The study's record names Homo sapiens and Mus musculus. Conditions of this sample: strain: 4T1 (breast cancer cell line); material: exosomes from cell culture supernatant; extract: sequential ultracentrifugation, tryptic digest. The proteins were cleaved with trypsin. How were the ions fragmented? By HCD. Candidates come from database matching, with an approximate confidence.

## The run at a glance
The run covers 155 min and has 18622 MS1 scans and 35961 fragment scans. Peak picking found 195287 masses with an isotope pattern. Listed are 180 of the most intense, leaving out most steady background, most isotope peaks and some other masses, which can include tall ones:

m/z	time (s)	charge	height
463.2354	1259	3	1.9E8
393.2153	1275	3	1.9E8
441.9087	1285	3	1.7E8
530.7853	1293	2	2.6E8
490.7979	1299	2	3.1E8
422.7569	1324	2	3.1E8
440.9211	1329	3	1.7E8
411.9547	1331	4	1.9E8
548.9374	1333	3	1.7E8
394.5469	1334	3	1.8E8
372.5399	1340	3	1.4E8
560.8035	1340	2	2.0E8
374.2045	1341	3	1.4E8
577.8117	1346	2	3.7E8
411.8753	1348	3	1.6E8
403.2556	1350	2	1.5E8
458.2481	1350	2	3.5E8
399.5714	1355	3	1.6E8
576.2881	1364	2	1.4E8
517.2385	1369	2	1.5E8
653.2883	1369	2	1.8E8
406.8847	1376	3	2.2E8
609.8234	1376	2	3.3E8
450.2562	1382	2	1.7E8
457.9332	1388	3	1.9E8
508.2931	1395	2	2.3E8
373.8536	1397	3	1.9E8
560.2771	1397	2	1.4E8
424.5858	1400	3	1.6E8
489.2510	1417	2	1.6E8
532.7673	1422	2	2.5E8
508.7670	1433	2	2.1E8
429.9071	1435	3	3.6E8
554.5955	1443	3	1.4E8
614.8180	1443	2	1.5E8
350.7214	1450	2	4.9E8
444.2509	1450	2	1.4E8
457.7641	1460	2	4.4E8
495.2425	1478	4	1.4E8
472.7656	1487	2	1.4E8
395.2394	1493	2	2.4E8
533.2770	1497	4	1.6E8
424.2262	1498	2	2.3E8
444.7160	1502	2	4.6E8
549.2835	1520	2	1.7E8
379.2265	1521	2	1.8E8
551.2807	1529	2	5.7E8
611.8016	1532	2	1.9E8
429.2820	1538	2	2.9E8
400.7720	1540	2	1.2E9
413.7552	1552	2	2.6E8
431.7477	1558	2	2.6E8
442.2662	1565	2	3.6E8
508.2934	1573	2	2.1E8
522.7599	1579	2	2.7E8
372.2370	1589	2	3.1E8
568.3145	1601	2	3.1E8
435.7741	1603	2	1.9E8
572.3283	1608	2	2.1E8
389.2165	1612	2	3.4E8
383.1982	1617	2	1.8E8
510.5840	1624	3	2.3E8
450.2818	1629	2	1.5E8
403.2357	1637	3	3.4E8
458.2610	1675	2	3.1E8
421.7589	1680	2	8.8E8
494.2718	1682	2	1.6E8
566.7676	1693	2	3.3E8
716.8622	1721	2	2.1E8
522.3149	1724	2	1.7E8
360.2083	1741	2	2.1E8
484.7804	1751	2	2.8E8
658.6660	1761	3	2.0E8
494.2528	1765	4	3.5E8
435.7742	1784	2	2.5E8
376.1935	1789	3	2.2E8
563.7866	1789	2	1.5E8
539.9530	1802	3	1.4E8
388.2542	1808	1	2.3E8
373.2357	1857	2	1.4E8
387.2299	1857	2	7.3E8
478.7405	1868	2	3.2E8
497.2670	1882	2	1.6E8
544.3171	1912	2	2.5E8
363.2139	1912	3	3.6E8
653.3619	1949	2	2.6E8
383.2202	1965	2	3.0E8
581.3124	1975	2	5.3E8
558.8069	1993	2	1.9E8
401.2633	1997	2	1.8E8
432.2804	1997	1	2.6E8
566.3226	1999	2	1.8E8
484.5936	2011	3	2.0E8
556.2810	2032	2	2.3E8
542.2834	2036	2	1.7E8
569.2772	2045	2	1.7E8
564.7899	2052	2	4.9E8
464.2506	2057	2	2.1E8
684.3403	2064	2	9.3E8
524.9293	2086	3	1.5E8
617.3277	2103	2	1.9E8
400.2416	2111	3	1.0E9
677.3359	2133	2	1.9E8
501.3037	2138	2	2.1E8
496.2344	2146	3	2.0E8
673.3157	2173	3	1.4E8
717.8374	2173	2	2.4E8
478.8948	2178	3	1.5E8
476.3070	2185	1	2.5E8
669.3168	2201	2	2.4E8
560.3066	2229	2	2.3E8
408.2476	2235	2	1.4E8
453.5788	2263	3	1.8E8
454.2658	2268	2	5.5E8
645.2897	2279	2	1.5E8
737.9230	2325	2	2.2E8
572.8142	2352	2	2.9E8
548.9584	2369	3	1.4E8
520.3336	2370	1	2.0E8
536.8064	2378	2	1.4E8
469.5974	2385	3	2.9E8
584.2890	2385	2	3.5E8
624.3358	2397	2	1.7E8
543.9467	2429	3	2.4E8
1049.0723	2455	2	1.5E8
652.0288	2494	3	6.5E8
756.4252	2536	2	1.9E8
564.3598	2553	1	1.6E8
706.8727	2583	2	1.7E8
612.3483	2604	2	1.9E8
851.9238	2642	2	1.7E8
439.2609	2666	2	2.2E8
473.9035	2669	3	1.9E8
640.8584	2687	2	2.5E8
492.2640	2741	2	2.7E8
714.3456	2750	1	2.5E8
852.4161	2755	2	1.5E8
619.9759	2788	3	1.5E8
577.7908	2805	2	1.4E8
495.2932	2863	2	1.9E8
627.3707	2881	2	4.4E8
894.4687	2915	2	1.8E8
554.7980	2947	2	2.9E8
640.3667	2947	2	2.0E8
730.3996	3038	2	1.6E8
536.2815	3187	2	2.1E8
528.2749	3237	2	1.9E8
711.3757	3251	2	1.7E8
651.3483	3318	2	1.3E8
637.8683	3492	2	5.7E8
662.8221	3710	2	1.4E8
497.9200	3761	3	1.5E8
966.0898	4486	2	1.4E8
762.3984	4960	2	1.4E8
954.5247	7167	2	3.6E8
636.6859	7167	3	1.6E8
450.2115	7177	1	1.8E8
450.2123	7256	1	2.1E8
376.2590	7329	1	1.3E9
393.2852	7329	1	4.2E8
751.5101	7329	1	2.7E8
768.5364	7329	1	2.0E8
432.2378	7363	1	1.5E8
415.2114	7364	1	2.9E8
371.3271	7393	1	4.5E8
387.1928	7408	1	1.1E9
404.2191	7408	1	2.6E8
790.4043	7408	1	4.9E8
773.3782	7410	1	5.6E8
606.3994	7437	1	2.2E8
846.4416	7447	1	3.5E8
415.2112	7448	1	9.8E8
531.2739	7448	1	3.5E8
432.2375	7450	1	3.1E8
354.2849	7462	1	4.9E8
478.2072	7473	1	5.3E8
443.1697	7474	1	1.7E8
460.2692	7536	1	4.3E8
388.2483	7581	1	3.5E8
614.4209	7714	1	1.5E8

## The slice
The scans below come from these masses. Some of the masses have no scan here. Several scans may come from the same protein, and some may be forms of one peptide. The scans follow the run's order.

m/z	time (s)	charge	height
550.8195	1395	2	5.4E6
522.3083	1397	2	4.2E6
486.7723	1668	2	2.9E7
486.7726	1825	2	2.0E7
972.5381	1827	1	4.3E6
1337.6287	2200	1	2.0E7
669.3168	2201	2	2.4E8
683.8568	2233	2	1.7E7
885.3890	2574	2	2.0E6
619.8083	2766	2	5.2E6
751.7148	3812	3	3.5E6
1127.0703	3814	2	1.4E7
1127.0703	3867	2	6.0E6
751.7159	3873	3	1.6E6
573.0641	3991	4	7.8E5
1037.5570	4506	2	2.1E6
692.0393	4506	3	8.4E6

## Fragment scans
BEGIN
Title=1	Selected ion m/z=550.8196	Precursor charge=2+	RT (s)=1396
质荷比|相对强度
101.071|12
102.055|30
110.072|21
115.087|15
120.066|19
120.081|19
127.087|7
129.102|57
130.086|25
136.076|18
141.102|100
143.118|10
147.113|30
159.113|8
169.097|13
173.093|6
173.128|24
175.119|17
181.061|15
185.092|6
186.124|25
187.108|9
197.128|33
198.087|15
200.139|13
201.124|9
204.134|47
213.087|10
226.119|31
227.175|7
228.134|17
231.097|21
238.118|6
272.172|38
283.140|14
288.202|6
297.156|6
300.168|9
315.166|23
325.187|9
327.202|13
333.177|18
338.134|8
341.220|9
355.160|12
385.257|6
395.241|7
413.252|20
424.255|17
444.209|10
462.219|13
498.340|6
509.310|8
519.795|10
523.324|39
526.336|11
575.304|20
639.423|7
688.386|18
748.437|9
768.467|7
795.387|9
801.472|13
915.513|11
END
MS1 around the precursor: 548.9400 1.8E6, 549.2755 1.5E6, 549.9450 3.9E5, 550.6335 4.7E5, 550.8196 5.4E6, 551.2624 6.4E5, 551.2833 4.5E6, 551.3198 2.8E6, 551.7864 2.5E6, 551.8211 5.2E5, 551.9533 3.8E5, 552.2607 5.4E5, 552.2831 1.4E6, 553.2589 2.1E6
Suggested sequence: [Carbamidomethyl]-KNIILEEGK
Est. probability: 0.80
Could also be: K[Carbamidomethyl]NIILEEGK [0.10]
The doubt is over which residue is modified.
Interpreted peaks (best match):
y1-H2O+	129.102
y2+	204.134
a2+	272.172
y1+	147.113
imm. E	102.055
y1-NH3+	130.086
b1+	186.124
y3-H2O+	315.166
b3+	413.252
y5+	575.304
y3+	333.177
y6+	688.386
b2-NH3+	283.140
y7+	801.472
y4+	462.219
y8+	915.513
b4+	526.336
y4-H2O+	444.209
NII internal	341.220
y2-NH3+	187.108
b2+	300.168
b4-NH3+	509.310
b3-H2O+	395.241
b6+	768.467
b5+	639.423
a4+	498.340
a3+	385.257

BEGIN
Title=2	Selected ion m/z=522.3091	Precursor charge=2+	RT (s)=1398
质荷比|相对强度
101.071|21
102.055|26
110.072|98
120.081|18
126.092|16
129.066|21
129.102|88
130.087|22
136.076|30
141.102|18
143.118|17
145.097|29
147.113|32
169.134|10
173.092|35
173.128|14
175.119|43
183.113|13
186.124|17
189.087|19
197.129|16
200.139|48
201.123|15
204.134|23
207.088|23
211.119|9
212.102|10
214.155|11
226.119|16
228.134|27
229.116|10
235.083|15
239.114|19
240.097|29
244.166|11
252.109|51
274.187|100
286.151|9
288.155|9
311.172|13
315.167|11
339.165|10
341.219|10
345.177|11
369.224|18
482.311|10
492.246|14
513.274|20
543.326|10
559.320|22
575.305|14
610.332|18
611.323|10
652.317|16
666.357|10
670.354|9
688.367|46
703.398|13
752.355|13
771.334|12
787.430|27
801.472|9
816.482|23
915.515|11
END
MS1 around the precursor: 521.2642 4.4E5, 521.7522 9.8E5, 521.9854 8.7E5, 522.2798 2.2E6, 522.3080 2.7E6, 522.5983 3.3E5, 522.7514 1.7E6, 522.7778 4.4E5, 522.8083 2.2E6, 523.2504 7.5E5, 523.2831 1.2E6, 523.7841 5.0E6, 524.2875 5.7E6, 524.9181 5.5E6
Suggested sequence: KNIILEEGK
Est. probability: 0.90
Interpreted peaks:
y1-H2O+	129.102
y1+	147.113
imm. E	102.055
y2+	204.134
y1-NH3+	130.087
y2-H2O+	186.124
b2-NH3+	226.119
y5+	575.305
y3-H2O+	315.167
y8+	915.515
y5++	288.155
y7+	801.472

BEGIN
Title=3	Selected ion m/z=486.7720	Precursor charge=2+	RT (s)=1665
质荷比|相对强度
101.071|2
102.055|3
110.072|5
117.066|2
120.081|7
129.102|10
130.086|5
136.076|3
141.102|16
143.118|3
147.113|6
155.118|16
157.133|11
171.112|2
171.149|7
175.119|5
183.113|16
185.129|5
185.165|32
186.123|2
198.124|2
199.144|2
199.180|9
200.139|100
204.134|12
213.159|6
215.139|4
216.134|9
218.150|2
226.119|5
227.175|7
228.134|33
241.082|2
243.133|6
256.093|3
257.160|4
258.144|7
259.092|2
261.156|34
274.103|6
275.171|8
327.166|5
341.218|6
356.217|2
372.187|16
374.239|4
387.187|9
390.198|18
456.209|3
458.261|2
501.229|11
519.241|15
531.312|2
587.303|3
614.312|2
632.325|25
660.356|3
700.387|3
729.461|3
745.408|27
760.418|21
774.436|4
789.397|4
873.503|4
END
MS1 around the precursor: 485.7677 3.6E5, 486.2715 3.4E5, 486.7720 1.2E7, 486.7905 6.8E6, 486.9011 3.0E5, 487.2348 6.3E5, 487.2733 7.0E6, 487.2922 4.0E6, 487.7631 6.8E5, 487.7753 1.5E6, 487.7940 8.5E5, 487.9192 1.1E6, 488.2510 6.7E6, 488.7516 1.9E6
Suggested sequence: NIILEE[Carbamidomethyl]GK
Est. probability: 0.75
Interpreted peaks:
a2+	200.139
b2+	228.134
y6+	745.408
y5+	632.325
y3+	390.198
y3-H2O+	372.187
y4+	519.241
y2+	204.134
y4-H2O+	501.229
y1-H2O+	129.102
II-CO internal	199.180
II internal	227.175
b3+	341.218
LE internal	243.133
y1+	147.113
y1-NH3+	130.086
LE-CO internal	215.139
imm. E	102.055
y2-H2O+	186.123
ILE internal	356.217
y5-H2O+	614.312

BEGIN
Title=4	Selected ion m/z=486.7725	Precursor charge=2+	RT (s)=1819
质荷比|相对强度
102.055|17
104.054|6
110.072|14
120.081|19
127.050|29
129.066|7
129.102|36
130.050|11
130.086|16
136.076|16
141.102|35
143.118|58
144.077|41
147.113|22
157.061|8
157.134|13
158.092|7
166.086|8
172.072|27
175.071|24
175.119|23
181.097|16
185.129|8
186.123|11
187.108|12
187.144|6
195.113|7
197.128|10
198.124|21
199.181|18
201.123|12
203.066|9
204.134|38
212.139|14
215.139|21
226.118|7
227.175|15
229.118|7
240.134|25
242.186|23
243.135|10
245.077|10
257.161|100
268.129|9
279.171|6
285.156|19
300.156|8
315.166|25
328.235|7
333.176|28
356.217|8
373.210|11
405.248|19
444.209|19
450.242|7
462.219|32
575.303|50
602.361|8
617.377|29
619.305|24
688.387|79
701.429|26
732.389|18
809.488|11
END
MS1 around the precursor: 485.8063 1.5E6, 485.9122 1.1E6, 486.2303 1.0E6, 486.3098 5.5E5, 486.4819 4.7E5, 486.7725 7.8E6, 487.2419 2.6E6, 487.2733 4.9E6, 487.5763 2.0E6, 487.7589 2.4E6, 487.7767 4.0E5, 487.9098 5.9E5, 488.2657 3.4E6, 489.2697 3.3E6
Compared with scan 2, the neutral mass is about 71.07 Da lighter. Shared peaks include scan 2's y1+, y2+ and y5+.
Suggested sequence: [Carbamidomethyl]-NIILEEGK
Est. probability: 0.90
Interpreted peaks:
a2+	257.161
y6+	688.387
y5+	575.303
a1+	144.077
y2+	204.134
y1-H2O+	129.102
y4+	462.219
y3+	333.176
b1+	172.072
y3-H2O+	315.166
y1+	147.113
LE-CO internal	215.139
b2+	285.156
y4-H2O+	444.209
II-CO internal	199.181
imm. E	102.055
y1-NH3+	130.086
II internal	227.175
y2-NH3+	187.108
y2-H2O+	186.123
LE internal	243.135
b2-NH3+	268.129
ILE internal	356.217

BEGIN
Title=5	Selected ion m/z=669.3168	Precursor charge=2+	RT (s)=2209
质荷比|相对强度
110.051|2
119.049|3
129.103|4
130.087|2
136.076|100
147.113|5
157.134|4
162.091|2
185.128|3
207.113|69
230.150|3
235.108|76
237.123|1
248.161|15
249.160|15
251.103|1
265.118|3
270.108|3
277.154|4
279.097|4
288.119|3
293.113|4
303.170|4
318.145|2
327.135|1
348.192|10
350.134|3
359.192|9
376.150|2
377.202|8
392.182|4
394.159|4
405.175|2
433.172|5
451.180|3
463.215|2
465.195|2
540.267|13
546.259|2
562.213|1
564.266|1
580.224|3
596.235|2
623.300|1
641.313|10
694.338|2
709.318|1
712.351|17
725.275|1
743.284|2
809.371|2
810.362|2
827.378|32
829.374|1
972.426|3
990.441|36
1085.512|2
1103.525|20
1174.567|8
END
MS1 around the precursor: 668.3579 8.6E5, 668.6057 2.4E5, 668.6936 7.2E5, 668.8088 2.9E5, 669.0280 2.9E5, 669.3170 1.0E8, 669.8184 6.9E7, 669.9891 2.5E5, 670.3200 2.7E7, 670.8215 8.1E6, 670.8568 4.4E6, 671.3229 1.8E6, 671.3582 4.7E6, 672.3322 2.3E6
Suggested sequence: YALYDATYETK
Est. probability: 0.99
Interpreted peaks:
imm. Y	136.076
b2+	235.108
a2+	207.113
y8+	990.441
y7+	827.378
y9+	1103.525
y6+	712.351
y2+	248.161
LY-CO internal	249.160
y4+	540.267
y5+	641.313
b3+	348.192
y3-H2O+	359.192
y10+	1174.567
y3+	377.202
y1+	147.113
y1-H2O+	129.103
TYE internal	394.159
YE internal	293.113
YD internal	279.097
AL-CO internal	157.134
LYD internal	392.182
LY internal	277.154
YDA internal	350.134
y2-H2O+	230.150
y8-H2O+	972.426
DAT-H2O internal	270.108
DAT internal	288.119
YDAT internal	451.180
TY internal	265.118
AL internal	185.128
y7-H2O+	809.371
y1-NH3+	130.087
y6-H2O+	694.338
y9-H2O+	1085.512
ALYD internal	463.215
TYE-H2O internal	376.150
ATYE internal	465.195
TY-CO internal	237.123
YD-CO internal	251.103
y5-H2O+	623.300

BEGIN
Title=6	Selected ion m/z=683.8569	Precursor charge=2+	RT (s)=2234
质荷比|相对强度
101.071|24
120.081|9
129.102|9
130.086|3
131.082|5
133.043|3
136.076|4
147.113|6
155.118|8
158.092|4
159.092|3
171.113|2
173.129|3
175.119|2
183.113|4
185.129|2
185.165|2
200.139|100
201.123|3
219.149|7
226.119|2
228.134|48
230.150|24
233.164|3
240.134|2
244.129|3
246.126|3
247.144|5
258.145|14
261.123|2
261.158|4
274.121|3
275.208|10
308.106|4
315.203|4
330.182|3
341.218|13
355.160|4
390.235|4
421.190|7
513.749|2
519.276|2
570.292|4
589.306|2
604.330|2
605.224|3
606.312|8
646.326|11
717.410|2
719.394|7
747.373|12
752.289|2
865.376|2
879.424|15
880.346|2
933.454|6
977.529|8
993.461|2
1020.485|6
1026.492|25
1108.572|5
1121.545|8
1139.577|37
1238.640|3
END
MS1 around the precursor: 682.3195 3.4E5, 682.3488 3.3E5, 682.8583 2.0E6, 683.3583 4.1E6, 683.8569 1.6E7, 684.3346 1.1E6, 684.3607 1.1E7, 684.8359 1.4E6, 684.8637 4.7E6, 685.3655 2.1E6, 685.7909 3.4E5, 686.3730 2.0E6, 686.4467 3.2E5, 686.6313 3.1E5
Suggested sequence: [Carbamidomethyl]-AVLFC[Carbamidomethyl]LSEDKK
Est. probability: 0.80
Interpreted peaks:
a2+	200.139
b2+	228.134
y9+	1139.577
y8+	1026.492
a1+	101.071
y7+	879.424
b3+	341.218
y2+	275.208
y1-H2O+	129.102
imm. F	120.081
y5+	606.312
y6+	719.394
LFC[Carbamidomethyl] internal	421.190
y1+	147.113
y3+	390.235
LF internal	261.158
y9++	570.292
LS-H2O internal	183.113
FC[Carbamidomethyl] internal	308.106
LF-CO internal	233.164
y1-NH3+	130.086
LS internal	201.123
DK internal	244.129
imm. C(cam)	133.043
y10+	1238.640
C[Carbamidomethyl]L internal	274.121
C[Carbamidomethyl]L-CO internal	246.126
LS-CO internal	173.129
y4+	519.276
y8++	513.749

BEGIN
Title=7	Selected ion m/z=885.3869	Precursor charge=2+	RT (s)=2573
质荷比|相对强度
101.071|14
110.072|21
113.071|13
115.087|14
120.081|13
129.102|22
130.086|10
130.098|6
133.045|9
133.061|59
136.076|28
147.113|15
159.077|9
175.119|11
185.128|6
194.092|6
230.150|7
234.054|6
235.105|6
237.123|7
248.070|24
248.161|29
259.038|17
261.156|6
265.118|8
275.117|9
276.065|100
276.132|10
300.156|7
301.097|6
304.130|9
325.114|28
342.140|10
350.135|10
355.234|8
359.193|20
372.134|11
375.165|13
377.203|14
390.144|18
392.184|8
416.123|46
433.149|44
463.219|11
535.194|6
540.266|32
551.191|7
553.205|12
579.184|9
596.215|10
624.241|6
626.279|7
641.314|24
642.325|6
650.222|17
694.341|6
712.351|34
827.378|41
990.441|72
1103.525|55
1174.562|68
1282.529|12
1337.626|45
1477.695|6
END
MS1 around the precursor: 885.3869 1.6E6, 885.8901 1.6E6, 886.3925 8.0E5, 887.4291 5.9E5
Relative to scan 5, the neutral mass is about 432.14 Da heavier. Shared peaks include scan 5's y3+, y4+, y5+, y6+, y7+, y8+, y9+ and y10+.
Suggested sequence: DC[Carbamidomethyl]R[Deamidated]YALYDATYETK
Est. probability: 0.90
Interpreted peaks:
b2+	276.065
y8+	990.441
y10+	1174.562
y9+	1103.525
b3-NH3+	416.123
y11+	1337.626
b3+	433.149
y7+	827.378
y6+	712.351
y4+	540.266
y2+	248.161
imm. Y	136.076
y5+	641.314
a2+	248.070
y1-H2O+	129.102
y3-H2O+	359.193
b5-NH3+	650.222
y1+	147.113
y3+	377.203
ALYD internal	463.219
b4+	596.215
YDA internal	350.135
y1-NH3+	130.086
b4-NH3+	579.184
imm. C(cam)	133.045
LYD internal	392.184
TY internal	265.118
TY-CO internal	237.123
y2-H2O+	230.150
YA internal	235.105
y12-NH3+	1477.695
y6-H2O+	694.341
AL internal	185.128

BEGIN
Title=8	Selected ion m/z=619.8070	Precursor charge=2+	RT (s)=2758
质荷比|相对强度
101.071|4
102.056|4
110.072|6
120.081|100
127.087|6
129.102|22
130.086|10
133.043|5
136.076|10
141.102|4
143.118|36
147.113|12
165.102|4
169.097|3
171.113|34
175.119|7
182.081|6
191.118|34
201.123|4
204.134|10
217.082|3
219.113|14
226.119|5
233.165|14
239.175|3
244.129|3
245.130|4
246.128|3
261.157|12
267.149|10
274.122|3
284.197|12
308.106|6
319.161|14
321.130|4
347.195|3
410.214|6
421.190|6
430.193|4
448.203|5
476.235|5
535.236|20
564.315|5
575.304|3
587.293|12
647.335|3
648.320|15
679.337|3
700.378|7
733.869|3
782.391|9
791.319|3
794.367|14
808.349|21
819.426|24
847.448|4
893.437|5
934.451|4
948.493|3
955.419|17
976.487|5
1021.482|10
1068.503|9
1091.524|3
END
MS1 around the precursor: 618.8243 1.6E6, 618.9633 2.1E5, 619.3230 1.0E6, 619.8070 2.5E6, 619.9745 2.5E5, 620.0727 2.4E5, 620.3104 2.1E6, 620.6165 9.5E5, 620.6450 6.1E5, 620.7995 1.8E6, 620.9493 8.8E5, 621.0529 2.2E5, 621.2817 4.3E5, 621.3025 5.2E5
Suggested sequence: AVLFC[Carbamidomethyl]LSED[Carbamidomethyl]K
Est. probability: 0.65
Could also be: AVLFC[Carbamidomethyl]LSE[Carbamidomethyl]DK [0.10]
The doubt is over which residue is modified.
Interpreted peaks (best match):
imm. F	120.081
a2+	143.118
b2+	171.113
y1-H2O+	129.102
y6+	808.349
y4+	535.236
y7+	955.419
y5+	648.320
y2+	319.161
y1+	147.113
b3+	284.197
y1-NH3+	130.086
y8+	1068.503
LFC[Carbamidomethyl] internal	421.190
FC[Carbamidomethyl] internal	308.106
y3+	448.203
imm. C(cam)	133.043
LS internal	201.123
y3-H2O+	430.193
imm. E	102.056
C[Carbamidomethyl]L-CO internal	246.128
SE internal	217.082
y6-NH3+	791.319
C[Carbamidomethyl]L internal	274.122

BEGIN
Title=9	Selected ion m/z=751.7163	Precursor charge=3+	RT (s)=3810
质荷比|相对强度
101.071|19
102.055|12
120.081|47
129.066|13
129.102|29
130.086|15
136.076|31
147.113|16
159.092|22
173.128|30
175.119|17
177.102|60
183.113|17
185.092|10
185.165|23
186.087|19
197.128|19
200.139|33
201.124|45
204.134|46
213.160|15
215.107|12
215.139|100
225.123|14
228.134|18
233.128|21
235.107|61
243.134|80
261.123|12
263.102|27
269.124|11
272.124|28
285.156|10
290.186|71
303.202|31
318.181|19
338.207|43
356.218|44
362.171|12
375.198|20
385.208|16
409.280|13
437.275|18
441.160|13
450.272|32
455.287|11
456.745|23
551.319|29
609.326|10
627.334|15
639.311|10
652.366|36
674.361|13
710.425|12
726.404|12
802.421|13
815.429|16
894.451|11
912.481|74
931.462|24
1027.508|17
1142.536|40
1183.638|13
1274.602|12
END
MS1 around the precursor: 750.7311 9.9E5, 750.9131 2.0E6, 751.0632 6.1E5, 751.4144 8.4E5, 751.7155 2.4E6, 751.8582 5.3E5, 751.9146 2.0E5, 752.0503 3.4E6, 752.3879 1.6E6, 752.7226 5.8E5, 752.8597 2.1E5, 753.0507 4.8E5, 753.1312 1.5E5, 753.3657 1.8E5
Suggested sequence: no peptide assigned

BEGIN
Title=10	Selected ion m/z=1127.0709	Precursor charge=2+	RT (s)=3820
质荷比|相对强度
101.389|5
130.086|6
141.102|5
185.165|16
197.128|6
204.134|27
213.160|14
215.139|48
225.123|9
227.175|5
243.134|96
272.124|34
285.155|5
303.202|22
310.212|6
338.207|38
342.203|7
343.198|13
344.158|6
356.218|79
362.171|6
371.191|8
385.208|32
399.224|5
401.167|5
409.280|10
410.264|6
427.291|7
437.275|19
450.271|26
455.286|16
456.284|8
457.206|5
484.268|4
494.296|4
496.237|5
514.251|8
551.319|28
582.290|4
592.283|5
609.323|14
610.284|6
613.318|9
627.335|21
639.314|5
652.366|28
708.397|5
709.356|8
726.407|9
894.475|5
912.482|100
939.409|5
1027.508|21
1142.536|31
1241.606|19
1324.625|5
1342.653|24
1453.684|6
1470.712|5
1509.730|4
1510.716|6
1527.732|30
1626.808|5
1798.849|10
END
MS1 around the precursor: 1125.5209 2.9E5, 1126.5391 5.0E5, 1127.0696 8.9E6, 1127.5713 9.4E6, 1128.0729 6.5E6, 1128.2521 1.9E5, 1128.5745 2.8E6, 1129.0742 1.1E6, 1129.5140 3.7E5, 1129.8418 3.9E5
Suggested sequence: no peptide assigned

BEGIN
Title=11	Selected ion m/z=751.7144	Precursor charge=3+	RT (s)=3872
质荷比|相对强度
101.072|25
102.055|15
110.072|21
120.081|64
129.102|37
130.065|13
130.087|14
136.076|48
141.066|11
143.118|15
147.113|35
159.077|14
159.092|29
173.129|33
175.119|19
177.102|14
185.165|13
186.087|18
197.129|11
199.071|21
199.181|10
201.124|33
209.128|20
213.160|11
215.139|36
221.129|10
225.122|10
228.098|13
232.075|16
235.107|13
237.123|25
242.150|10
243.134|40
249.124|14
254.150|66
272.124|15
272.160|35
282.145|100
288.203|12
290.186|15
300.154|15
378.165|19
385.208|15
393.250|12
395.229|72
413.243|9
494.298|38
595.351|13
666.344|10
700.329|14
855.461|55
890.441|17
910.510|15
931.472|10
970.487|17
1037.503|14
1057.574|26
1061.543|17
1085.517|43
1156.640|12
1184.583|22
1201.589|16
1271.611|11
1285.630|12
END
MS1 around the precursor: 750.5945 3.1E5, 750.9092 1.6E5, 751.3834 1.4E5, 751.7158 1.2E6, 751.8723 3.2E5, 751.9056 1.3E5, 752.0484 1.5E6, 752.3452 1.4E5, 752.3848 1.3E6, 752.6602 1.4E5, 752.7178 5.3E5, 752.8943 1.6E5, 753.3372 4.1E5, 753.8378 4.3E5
Suggested sequence: E[Carbamidomethyl]ILVGDVGQTVDDPYTTFVK
Est. probability: 0.50
Could also be: [Carbamidomethyl]-EILVGDVGQTVDDPYTTFVK [0.10]
The doubt is over which residue is modified.
Interpreted peaks (best match):
b2-H2O+	282.145
b3-H2O+	395.229
imm. F	120.081
y7+	855.461
imm. Y	136.076
y9+	1085.517
y4+	494.298
y1-H2O+	129.102
y1+	147.113
a2+	272.160
TV-CO internal	173.129
TV internal	201.124
imm. Q	101.072
y10+	1184.583
GQ internal	186.087
y8+	970.487
VGD internal	272.124
LVGD internal	385.208
b2+	300.154
a1+	159.077
y1-NH3+	130.087
TF internal	249.124
LV-CO internal	185.165
y5+	595.351
y3+	393.250
y11+	1285.630
y3++	197.129
LV internal	213.160
TF-CO internal	221.129
b6-H2O+	666.344
b3+	413.243

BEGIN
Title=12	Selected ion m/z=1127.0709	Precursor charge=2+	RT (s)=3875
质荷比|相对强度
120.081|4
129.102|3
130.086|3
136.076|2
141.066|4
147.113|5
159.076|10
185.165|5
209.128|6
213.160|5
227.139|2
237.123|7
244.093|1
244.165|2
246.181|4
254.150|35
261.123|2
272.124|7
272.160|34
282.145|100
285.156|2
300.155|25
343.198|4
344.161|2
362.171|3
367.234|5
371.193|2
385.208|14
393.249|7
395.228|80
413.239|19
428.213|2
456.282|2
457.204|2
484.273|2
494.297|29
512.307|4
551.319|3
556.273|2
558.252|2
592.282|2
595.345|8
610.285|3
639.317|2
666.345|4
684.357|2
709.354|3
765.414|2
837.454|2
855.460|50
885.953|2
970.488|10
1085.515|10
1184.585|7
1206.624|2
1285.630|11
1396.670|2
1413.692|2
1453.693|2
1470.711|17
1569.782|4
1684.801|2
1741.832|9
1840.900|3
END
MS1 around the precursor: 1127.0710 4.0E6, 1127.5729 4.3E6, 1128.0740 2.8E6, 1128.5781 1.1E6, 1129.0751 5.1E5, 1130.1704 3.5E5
Suggested sequence: E[Carbamidomethyl]ILVGDVGQTVDDPYTTFVK
Est. probability: 0.50
Could also be: [Carbamidomethyl]-EILVGDVGQTVDDPYTTFVK [0.15]
The doubt is over which residue is modified.
Interpreted peaks (best match):
b2-H2O+	282.145
b3-H2O+	395.228
y7+	855.460
a2+	272.160
y4+	494.297
b2+	300.155
b3+	413.239
y13+	1470.711
LVGD internal	385.208
y11+	1285.630
y9+	1085.515
a1+	159.076
y8+	970.488
y16+	1741.832
y5+	595.345
y3+	393.249
VGD internal	272.124
y10+	1184.585
y1+	147.113
LV-CO internal	185.165
LV internal	213.160
b6-H2O+	666.345
y2+	246.181
b4+	512.307
y14+	1569.782
imm. F	120.081
PYTTFV internal	709.354
y1-H2O+	129.102
PYTTF internal	610.285
b5-H2O+	551.319
y17+	1840.900
y1-NH3+	130.086
PYT internal	362.171
imm. Y	136.076
PYT-H2O internal	344.161
VGDV internal	371.193
b6+	684.357
y13-NH3+	1453.693
y7-H2O+	837.454
y12+	1413.692
y15+	1684.801
y12-NH3+	1396.670
b7-H2O+	765.414
VGQ internal	285.156
PY internal	261.123

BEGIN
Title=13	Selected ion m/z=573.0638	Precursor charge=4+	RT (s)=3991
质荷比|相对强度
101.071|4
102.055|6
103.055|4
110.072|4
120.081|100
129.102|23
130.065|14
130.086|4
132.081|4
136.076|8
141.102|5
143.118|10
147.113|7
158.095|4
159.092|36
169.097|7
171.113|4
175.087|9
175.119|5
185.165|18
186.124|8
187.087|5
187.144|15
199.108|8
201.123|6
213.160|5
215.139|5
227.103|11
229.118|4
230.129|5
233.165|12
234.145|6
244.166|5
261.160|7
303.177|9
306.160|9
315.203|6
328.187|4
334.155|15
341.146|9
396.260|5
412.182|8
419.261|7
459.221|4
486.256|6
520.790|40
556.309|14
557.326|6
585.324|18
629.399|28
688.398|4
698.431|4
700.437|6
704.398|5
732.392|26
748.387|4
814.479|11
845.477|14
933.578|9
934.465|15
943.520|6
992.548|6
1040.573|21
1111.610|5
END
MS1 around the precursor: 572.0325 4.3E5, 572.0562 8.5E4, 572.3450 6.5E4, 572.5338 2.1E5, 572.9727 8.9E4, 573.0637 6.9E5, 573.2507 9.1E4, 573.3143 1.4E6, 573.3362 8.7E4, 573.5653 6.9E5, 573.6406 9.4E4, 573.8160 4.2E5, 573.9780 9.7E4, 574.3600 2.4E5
Suggested sequence: KEDLVFIFWAPENAPLK[Carbamidomethyl]SK
Est. probability: 0.90
Interpreted peaks:
imm. F	120.081
y9++	520.790
imm. W	159.092
y5+	629.399
b6+	732.392
y1-H2O+	129.102
y9+	1040.573
LV-CO internal	185.165
b5+	585.324
FW internal	334.155
b7+	845.477
y10++	556.309
FI-CO internal	233.165
PE internal	227.103
y7+	814.479
PEN internal	341.146
FW-CO internal	306.160
PE-CO internal	199.108
APEN internal	412.182
y1+	147.113
y3+	419.261
FI internal	261.160
AP internal	169.097
imm. E	102.055
y5++	315.203
y6+	700.437
y8+	943.520
DL-CO internal	201.123
y2+	234.145
b8+	992.548
a5+	557.326
b4+	486.256
b3++	187.087
PLK[Carbamidomethyl] internal	396.260
LV internal	213.160
a6+	704.398
y10+	1111.610
AP-CO internal	141.102
DL internal	229.118
DLV internal	328.187
y1-NH3+	130.086

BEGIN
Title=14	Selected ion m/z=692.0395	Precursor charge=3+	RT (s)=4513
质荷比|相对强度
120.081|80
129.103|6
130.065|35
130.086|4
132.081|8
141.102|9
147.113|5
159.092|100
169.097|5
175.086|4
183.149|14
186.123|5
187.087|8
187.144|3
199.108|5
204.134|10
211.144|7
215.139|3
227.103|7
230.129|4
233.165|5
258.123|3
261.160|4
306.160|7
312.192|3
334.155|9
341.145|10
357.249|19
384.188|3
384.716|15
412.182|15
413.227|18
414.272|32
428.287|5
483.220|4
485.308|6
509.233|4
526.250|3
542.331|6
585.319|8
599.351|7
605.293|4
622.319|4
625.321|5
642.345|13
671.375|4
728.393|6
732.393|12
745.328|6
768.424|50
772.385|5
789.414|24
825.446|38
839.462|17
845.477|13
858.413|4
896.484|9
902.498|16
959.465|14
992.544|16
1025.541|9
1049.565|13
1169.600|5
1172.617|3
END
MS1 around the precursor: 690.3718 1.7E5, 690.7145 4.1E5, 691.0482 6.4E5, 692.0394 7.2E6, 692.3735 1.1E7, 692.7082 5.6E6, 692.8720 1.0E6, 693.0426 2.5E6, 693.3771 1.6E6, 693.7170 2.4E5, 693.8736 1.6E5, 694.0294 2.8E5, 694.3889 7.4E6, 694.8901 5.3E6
Suggested sequence: [Carbamidomethyl]-KEDLVFIFWAPENAPLK
Est. probability: 0.55
Could also be: K[Carbamidomethyl]EDLVFIFWAPENAPLK [0.20]
The doubt is over which residue is modified.
Interpreted peaks (best match):
imm. W	159.092
imm. F	120.081
y7+	768.424
b6+	789.414
y3+	357.249
y8+	839.462
b7+	902.498
y7++	384.716
b3-H2O+	412.182
PL-CO internal	183.149
b8+	1049.565
b5+	642.345
PEN internal	341.145
FW internal	334.155
y9+	1025.541
AP-CO internal	141.102
PL internal	211.144
PE internal	227.103
FW-CO internal	306.160
y5+	542.331
y1-H2O+	129.103
PE-CO internal	199.108
y1+	147.113
b6-NH3+	772.385
AP internal	169.097
FI-CO internal	233.165
y4+	428.287
b1+	186.123
b5-NH3+	625.321
PENAPL internal	622.319
WA-CO internal	230.129
FI internal	261.160
y1-NH3+	130.086
y6+	671.375
PENAP internal	509.233
b4-NH3+	526.250
y10+	1172.617
WA internal	258.123

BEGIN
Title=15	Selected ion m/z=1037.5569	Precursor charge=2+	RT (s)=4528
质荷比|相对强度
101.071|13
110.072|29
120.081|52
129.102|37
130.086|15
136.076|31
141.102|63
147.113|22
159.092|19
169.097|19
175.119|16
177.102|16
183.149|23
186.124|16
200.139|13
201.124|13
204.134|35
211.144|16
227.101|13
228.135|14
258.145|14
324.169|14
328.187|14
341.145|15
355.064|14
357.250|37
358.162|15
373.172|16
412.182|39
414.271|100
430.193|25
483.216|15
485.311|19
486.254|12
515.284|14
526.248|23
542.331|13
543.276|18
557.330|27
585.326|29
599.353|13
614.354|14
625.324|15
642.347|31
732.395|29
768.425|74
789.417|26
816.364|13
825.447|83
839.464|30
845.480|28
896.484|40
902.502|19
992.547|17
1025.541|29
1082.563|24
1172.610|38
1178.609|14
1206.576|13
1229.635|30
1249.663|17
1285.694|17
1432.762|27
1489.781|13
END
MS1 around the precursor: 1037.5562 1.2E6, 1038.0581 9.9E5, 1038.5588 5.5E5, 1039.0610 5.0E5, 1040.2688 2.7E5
Suggested sequence: no peptide assigned

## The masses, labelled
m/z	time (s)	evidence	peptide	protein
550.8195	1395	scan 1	[Carbamidomethyl]-KNIILEEGK (site uncertain)	Cfl1
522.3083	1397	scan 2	KNIILEEGK	Cfl1
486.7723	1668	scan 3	NIILEE[Carbamidomethyl]GK (uncertain)	Cfl1, if the peptide is right
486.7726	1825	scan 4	[Carbamidomethyl]-NIILEEGK	Cfl1
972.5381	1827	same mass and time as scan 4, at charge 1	[Carbamidomethyl]-NIILEEGK	Cfl1
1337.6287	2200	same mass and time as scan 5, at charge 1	YALYDATYETK	Cfl1 (or a close relative)
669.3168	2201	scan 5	YALYDATYETK	Cfl1 (or a close relative)
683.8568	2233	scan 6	[Carbamidomethyl]-AVLFC[Carbamidomethyl]LSEDKK (uncertain)	Cfl1, if the peptide is right
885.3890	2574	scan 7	DC[Carbamidomethyl]R[Deamidated]YALYDATYETK	Cfl1 (or a close relative)
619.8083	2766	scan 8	AVLFC[Carbamidomethyl]LSED[Carbamidomethyl]K (uncertain)	Cfl1, if the peptide is right
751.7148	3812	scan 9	unassigned	-
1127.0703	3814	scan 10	unassigned	-
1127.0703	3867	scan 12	E[Carbamidomethyl]ILVGDVGQTVDDPYTTFVK (uncertain)	Cfl1, if the peptide is right
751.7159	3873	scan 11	E[Carbamidomethyl]ILVGDVGQTVDDPYTTFVK (only a guess)	Cfl1, if the peptide is right
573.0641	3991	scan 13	KEDLVFIFWAPENAPLK[Carbamidomethyl]SK	Cfl1
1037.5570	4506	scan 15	unassigned	-
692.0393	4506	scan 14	[Carbamidomethyl]-KEDLVFIFWAPENAPLK (uncertain)	Cfl1, if the peptide is right

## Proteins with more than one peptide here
- Scans 1, 2, 4, 5, 7 and 13: 5 peptides of Cofilin-1 (Cfl1, P18760). These scans cover residues 45-53, 79-92 and 96-114 of its 166 residues. 2 of the peptides could also come from a close relative. Scans 3, 6, 8, 11, 12 and 14 may belong here too.